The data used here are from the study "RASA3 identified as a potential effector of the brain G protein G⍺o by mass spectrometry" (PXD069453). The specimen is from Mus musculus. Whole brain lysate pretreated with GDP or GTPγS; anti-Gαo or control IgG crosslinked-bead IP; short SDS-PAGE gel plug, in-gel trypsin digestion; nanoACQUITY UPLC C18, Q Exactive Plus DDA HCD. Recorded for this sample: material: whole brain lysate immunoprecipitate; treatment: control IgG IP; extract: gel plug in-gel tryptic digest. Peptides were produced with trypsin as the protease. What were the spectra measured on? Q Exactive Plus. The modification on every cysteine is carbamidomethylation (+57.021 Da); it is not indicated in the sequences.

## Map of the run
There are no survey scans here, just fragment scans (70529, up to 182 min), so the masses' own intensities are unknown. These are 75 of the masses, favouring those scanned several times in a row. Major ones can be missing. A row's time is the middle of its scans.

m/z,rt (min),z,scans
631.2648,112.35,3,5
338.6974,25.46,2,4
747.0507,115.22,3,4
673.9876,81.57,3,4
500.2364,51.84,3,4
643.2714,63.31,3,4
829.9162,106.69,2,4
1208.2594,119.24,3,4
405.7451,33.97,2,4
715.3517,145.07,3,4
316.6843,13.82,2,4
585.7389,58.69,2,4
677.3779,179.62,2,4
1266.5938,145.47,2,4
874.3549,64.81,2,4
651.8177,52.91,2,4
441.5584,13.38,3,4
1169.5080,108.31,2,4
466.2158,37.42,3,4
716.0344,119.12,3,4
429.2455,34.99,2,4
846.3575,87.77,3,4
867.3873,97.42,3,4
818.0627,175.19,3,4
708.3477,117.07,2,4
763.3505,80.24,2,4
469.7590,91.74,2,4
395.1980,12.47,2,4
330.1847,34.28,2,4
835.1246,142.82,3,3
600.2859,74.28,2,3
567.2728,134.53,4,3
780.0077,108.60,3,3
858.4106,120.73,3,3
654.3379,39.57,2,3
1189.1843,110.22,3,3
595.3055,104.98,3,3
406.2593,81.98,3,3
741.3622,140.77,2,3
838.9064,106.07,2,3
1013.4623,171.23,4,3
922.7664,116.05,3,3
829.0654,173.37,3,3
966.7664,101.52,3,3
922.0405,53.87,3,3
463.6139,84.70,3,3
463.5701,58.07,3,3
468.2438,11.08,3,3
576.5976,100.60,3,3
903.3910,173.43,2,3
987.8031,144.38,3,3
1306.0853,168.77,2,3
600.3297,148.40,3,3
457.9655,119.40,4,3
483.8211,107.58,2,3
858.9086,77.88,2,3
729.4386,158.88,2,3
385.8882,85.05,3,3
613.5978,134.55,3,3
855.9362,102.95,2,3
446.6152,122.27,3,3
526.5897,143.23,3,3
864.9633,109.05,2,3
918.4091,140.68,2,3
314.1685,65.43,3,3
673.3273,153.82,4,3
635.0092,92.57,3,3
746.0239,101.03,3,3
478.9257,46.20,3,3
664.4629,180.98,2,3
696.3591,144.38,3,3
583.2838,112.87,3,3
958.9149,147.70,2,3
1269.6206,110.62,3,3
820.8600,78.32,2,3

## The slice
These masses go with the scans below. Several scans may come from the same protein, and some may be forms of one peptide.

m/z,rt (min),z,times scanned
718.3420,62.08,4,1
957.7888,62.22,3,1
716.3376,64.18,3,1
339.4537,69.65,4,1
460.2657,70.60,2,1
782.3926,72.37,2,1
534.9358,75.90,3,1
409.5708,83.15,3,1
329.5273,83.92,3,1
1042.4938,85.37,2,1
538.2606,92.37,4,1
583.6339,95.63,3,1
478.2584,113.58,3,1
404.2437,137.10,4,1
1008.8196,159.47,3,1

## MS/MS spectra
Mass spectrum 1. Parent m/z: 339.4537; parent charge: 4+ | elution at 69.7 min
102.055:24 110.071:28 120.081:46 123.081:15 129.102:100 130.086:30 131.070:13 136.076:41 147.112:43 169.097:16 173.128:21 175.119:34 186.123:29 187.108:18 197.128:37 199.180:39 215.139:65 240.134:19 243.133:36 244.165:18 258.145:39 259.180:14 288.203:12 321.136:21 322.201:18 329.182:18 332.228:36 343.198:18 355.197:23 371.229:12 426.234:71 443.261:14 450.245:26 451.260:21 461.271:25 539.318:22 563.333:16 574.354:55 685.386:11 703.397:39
Sequence: KEPALLELEGKK - very strong, 99%
Explained peaks: 102.055 = E immonium; 129.102 = y1-H2O; 130.086 = y1-NH3; 147.112 = y1; 169.097 = b3-H2O(2+); 240.134 = b2-H2O; 258.145 = b2; 332.228 = y3; 343.198 = y6-H2O(2+); 355.197 = b3; 426.234 = b4; 443.261 = y4-H2O; 461.271 = y4; 539.318 = b5; 574.354 = y5; 685.386 = y6-H2O; 703.397 = y6

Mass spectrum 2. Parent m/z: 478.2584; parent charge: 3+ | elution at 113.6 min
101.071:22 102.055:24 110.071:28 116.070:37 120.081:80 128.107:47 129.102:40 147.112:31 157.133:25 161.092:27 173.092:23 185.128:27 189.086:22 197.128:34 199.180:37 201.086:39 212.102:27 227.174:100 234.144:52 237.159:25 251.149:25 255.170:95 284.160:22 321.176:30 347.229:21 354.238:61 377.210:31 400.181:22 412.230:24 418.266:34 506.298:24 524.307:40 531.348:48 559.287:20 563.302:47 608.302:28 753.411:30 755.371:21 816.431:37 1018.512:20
Sequence: STILAMSAVFHQK - strong, 90%
Explained peaks: 101.071 = Q immonium; 110.071 = H immonium; 120.081 = F immonium; 129.102 = y1-H2O; 147.112 = y1; 161.092 = a2; 189.086 = b2; 284.160 = b3-H2O; 321.176 = y5-NH3(2+); 412.230 = y3; 816.431 = y7; 1018.512 = y9

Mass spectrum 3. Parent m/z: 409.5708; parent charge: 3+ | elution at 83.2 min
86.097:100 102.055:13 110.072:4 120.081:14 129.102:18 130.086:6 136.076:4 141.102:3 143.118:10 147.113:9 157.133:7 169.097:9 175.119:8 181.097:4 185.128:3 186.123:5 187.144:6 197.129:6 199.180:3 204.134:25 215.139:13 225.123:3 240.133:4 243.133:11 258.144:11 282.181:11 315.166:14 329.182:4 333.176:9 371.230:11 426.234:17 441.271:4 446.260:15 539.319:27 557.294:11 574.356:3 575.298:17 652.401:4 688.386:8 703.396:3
Against scan 1, the neutral mass is about 128.10 Da lighter. The peaks in common include that scan's b2, b4, b5 and y1. Shifted by that mass: that scan's y3 to 204.134 (y2 here), y4 to 333.176 (y3 here), y5 to 446.260 (y4 here), y6 to 575.298 (y5 here).
Sequence: KEPALLELEGK - very strong, 99%
Explained peaks: 86.097 = L/I immonium; 102.055 = E immonium; 129.102 = y1-H2O; 130.086 = y1-NH3; 147.113 = y1; 157.133 = AL-CO internal; 169.097 = b3-H2O(2+); 185.128 = AL internal; 186.123 = y2-H2O; 204.134 = y2; 215.139 = LE-CO internal; 225.123 = LE-H2O internal; 240.133 = b2-H2O; 243.133 = LE internal; 258.144 = b2; 282.181 = PAL internal; 315.166 = y3-H2O; 333.176 = y3; 426.234 = b4; 446.260 = y4; 539.319 = b5; 557.294 = y5-H2O; 575.298 = y5; 652.401 = b6; 688.386 = y6

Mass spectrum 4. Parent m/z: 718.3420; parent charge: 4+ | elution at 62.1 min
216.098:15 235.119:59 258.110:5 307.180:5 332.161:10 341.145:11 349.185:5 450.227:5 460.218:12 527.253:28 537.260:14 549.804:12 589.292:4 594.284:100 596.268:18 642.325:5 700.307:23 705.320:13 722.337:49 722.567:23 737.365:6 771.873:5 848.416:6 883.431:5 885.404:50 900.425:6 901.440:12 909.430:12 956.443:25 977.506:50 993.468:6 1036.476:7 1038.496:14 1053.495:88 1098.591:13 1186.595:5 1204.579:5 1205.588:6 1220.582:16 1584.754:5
Sequence: HPGDAPVLNHPSPPGSQEPAYQGSTSSR - strong, 90%
Explained peaks: 216.098 = SQ internal; 235.119 = b2; 258.110 = QE internal; 332.161 = y3-NH3; 341.145 = PGDA internal; 349.185 = y3; 450.227 = y4; 460.218 = PAYQ internal; 527.253 = y10(2+); 537.260 = y5; 594.284 = y6; 596.268 = PPGSQE internal; 705.320 = y7-NH3; 722.337 = y7; 737.365 = b15(2+); 771.873 = b16-H2O(2+); 883.431 = b9-H2O; 885.404 = y8; 900.425 = b18-H2O(2+); 901.440 = b9; 909.430 = b18(2+); 956.443 = y9; 993.468 = b20(2+); 1036.476 = y10-NH3; 1038.496 = b10; 1053.495 = y10; 1204.579 = b12-H2O; 1205.588 = b12-NH3

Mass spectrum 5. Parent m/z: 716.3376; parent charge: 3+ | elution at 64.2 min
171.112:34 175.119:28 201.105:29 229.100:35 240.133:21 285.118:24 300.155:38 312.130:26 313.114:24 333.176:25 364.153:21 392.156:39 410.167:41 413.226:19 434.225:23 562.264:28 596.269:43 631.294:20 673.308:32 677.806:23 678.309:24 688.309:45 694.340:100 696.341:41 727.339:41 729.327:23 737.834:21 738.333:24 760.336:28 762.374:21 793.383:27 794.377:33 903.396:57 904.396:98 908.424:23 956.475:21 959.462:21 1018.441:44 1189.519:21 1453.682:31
Sequence: [Gln->pyro-Glu]-QALEHKDRDDYVPYTGEK - strong, 90%
Explained peaks: 333.176 = y3; 434.225 = y4; 562.264 = b5; 596.269 = b10(2+); 677.806 = b11(2+); 678.309 = b11(2+) iso1; 694.340 = y6; 727.339 = b12(2+); 729.327 = y12(2+); 793.383 = y13(2+); 956.475 = y8; 1453.682 = b12

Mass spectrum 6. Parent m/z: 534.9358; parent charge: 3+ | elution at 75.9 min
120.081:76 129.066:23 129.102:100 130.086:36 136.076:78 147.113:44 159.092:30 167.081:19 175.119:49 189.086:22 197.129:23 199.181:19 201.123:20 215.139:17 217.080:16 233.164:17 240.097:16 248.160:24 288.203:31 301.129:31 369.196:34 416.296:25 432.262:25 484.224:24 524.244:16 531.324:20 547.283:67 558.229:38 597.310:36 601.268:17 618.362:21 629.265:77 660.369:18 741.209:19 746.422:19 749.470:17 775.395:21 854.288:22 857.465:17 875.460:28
Sequence: HYEQAVEQSVWVK - very strong, 99%
Explained peaks: 129.102 = y1-H2O; 130.086 = y1-NH3; 136.076 = Y immonium; 147.113 = y1; 159.092 = W immonium; 301.129 = b2; 432.262 = y3; 531.324 = y4; 558.229 = b4; 601.268 = a5; 618.362 = y5; 629.265 = b5; 746.422 = y6; 875.460 = y7

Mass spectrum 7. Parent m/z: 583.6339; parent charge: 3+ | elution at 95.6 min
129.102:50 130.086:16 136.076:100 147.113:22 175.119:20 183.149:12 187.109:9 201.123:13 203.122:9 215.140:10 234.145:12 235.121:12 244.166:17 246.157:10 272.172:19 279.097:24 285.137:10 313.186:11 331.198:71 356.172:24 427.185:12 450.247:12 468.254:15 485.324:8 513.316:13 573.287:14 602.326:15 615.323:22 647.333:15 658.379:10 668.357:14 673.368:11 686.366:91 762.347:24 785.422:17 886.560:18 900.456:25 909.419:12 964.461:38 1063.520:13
Sequence: KLDESIYDVAFHPSK - very strong, 99%
Explained peaks: 129.102 = y1-H2O; 130.086 = y1-NH3; 136.076 = Y immonium; 147.113 = y1; 201.123 = SI internal; 234.145 = y2; 235.121 = b4-NH3(2+); 279.097 = YD internal; 285.137 = FH internal; 313.186 = y3-H2O; 331.198 = y3; 356.172 = AFH internal; 450.247 = y4-H2O; 468.254 = y4; 573.287 = b5; 615.323 = y5; 658.379 = a6; 668.357 = b6-H2O; 686.366 = b6; 785.422 = y7; 900.456 = y8; 964.461 = b8; 1063.520 = b9

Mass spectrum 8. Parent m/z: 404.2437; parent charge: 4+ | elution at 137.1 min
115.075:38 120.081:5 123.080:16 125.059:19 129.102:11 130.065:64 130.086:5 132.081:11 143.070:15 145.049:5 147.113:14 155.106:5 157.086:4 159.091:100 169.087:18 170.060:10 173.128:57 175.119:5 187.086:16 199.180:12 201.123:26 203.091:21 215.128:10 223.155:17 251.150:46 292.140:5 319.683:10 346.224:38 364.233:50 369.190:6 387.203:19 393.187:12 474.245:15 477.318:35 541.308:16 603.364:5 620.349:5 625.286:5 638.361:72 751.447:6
Sequence: HLILWSLLPGHTVK - very strong, 99%
Explained peaks: 129.102 = y1-H2O; 130.086 = y1-NH3; 147.113 = y1; 159.091 = W immonium; 173.128 = SL-CO internal; 201.123 = SL internal; 223.155 = a2; 251.150 = b2; 292.140 = PGH internal; 319.683 = y6(2+); 346.224 = b3-H2O; 364.233 = b3; 369.190 = LWS-H2O internal; 387.203 = LWS internal; 393.187 = PGHT internal; 477.318 = b4; 541.308 = y5; 620.349 = y6-H2O; 638.361 = y6; 751.447 = y7

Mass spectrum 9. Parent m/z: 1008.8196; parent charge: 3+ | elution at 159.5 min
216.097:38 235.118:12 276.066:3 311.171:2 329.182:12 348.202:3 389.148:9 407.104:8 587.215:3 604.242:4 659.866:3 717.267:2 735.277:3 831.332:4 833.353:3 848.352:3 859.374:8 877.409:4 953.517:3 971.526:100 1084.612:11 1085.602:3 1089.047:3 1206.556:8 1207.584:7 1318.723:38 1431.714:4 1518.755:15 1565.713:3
Sequence: TNLCDMITDLGDDELPHIPSGIINQSR - strong, 90%
Explained peaks: 216.097 = b2; 235.118 = PH internal; 276.066 = CD internal; 311.171 = b3-H2O; 329.182 = b3; 348.202 = LPH internal; 389.148 = LCD internal; 407.104 = CDM internal; 587.215 = b5-NH3; 604.242 = b5; 659.866 = y12(2+); 717.267 = b6-H2O; 735.277 = b6; 831.332 = b7-NH3; 953.517 = y9-H2O; 971.526 = y9; 1084.612 = y10; 1089.047 = y20(2+); 1318.723 = y12

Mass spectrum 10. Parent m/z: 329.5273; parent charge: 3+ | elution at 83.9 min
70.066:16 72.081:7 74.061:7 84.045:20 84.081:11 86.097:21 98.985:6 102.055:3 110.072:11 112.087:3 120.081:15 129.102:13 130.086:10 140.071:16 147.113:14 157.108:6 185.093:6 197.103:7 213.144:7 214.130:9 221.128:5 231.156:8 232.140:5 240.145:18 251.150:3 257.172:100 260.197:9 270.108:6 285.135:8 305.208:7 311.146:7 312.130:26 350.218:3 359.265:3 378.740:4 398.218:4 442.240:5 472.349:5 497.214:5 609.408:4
Sequence: ETFHLVLK - very strong, 99%
Explained peaks: 72.081 = V immonium; 74.061 = y1(2+); 84.045 = E-H2O immonium; 84.081 = K-NH3 immonium; 86.097 = L/I immonium; 102.055 = a1; 110.072 = H immonium; 120.081 = F immonium; 129.102 = y1-H2O; 130.086 = y1-NH3; 147.113 = y1; 260.197 = y2; 305.208 = y5(2+); 350.218 = HLV internal; 359.265 = y3; 378.740 = y6(2+); 398.218 = FHL internal; 472.349 = y4; 497.214 = b4-H2O; 609.408 = y5

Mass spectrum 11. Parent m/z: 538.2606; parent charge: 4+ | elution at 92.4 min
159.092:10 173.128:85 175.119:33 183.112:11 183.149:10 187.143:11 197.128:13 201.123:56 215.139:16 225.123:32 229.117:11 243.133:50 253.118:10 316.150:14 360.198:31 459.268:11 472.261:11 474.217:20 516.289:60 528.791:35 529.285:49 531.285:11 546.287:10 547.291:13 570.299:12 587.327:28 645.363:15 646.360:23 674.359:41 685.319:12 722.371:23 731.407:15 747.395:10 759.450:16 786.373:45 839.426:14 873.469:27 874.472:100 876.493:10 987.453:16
Sequence: LTGFHETSNINDFSAGVANR - very strong, 99%
Explained peaks: 175.119 = y1; 187.143 = a2; 197.128 = b2-H2O; 215.139 = b2; 360.198 = y3; 459.268 = y4; 516.289 = y5; 570.299 = y6-NH3; 587.327 = y6; 674.359 = y7; 786.373 = b7; 987.453 = b9

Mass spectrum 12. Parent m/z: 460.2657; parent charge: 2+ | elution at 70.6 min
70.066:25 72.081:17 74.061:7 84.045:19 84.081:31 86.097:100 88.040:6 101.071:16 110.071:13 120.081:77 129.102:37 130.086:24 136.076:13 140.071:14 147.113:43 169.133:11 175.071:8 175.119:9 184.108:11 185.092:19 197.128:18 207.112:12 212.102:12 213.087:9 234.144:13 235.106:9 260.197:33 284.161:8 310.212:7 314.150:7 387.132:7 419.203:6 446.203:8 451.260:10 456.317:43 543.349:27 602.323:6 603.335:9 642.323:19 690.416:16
Sequence: QTFSPVLK - very strong, 99%
Explained peaks: 70.066 = P immonium; 72.081 = V immonium; 74.061 = T immonium; 84.045 = Q-NH3 immonium; 84.081 = K-NH3 immonium; 86.097 = L/I immonium; 101.071 = a1; 120.081 = F immonium; 129.102 = y1-H2O; 130.086 = y1-NH3; 147.113 = y1; 169.133 = PV-CO internal; 185.092 = SP internal; 197.128 = PV internal; 207.112 = FS-CO internal; 212.102 = b2-H2O; 213.087 = b2-NH3; 235.106 = FS internal; 260.197 = y2; 284.161 = SPV internal; 310.212 = PVL internal; 446.203 = b4-H2O; 451.260 = p-H2O(2+); 456.317 = y4; 543.349 = y5; 642.323 = b6-H2O; 690.416 = y6

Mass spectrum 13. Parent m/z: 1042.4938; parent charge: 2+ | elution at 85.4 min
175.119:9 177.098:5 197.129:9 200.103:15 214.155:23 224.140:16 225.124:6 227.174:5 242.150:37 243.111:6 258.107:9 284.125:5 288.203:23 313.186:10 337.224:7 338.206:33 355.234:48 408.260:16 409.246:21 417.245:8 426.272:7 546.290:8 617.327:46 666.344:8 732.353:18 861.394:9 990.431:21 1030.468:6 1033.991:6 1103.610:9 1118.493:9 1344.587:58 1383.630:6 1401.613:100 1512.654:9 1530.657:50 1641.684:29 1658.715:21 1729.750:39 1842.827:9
Sequence: QLLAQEGPEQEEDAEELR - very strong, 99%
Explained peaks: 175.119 = y1; 200.103 = AQ internal; 214.155 = a2; 224.140 = b2-H2O; 225.124 = b2-NH3; 227.174 = LL internal; 242.150 = b2; 258.107 = QE internal; 284.125 = EGP internal; 288.203 = y2; 313.186 = LAQ internal; 337.224 = b3-H2O; 338.206 = b3-NH3; 355.234 = b3; 408.260 = b4-H2O; 409.246 = b4-NH3; 417.245 = y3; 426.272 = b4; 546.290 = y4; 617.327 = y5; 666.344 = b6-NH3; 732.353 = y6; 861.394 = y7; 990.431 = y8; 1118.493 = y9; 1344.587 = y11; 1401.613 = y12; 1512.654 = y13-H2O; 1530.657 = y13; 1641.684 = y14-NH3; 1658.715 = y14; 1729.750 = y15; 1842.827 = y16

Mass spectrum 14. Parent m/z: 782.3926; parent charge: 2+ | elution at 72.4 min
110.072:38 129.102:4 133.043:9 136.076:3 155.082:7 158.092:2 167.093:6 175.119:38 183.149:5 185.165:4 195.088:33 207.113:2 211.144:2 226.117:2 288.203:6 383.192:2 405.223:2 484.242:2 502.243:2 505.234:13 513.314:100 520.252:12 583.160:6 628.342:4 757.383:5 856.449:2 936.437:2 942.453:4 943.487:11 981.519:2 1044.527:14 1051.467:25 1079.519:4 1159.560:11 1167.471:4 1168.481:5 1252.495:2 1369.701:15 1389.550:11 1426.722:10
Sequence: HGPLDTSVEDPQLR - very strong, 99%
Explained peaks: 110.072 = H immonium; 155.082 = GP internal; 158.092 = y1-NH3; 167.093 = a2; 175.119 = y1; 183.149 = PL-CO internal; 195.088 = b2; 211.144 = PL internal; 226.117 = PQ internal; 288.203 = y2; 383.192 = GPLD internal; 405.223 = b4; 502.243 = b5-H2O; 513.314 = y4; 520.252 = b5; 628.342 = y5; 757.383 = y6; 856.449 = y7; 936.437 = b9; 943.487 = y8; 1044.527 = y9; 1051.467 = b10; 1159.560 = y10; 1369.701 = y12; 1426.722 = y13

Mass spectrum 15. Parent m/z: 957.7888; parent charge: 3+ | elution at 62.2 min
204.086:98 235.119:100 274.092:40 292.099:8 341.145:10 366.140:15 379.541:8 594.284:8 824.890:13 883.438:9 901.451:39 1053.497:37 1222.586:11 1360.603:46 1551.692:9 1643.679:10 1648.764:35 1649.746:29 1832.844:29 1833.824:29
Sequence: HPGDAPVLNHPSPPGSQEPAYQGSTSSR picked at isotope +1 - strong, 90%
Explained peaks: 204.086 = b4(2+); 235.119 = b2; 341.145 = PGDA internal; 594.284 = y6; 824.890 = y16(2+); 883.438 = b9-H2O; 901.451 = b9; 1053.497 = y10; 1222.586 = b12; 1551.692 = y15; 1648.764 = y16; 1832.844 = y18

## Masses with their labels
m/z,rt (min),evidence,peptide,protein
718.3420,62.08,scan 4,HPGDAPVLNHPSPPGSQEPAYQGSTSSR,Arhgef11
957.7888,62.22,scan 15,HPGDAPVLNHPSPPGSQEPAYQGSTSSR picked at isotope +1,Arhgef11
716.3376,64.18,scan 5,[Gln->pyro-Glu]-QALEHKDRDDYVPYTGEK,Tmod3
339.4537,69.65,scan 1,KEPALLELEGKK,Cap1
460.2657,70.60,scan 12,QTFSPVLK,Arhgef11
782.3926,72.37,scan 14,HGPLDTSVEDPQLR,Agap2
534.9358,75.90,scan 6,HYEQAVEQSVWVK,Tecpr1
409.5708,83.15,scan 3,KEPALLELEGK,Cap1
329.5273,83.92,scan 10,ETFHLVLK,Ap3s2
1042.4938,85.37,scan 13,QLLAQEGPEQEEDAEELR,Arhgef11
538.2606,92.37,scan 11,LTGFHETSNINDFSAGVANR,Glul
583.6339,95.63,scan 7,KLDESIYDVAFHPSK,Strn3
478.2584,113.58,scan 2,STILAMSAVFHQK,Kalrn
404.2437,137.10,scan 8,HLILWSLLPGHTVK,Arhgef11
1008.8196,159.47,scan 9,TNLCDMITDLGDDELPHIPSGIINQSR,Strn3

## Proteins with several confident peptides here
- Scans 1 and 3: 2 peptides of Adenylyl cyclase-associated protein 1 (Cap1, P40124). These scans cover residues 316-327 of its 474 residues.
- Scans 4, 8, 12, 13 and 15: 4 peptides of Rho guanine nucleotide exchange factor 11 (Arhgef11, Q68FM7). These scans cover residues 1050-1057, 1114-1141, 1173-1190 and 1238-1251 of its 1552 residues.
- Scans 7 and 9: 2 peptides of Striatin-3 (Strn3, Q9ERG2). These scans cover residues 370-396 and 766-780 of its 796 residues.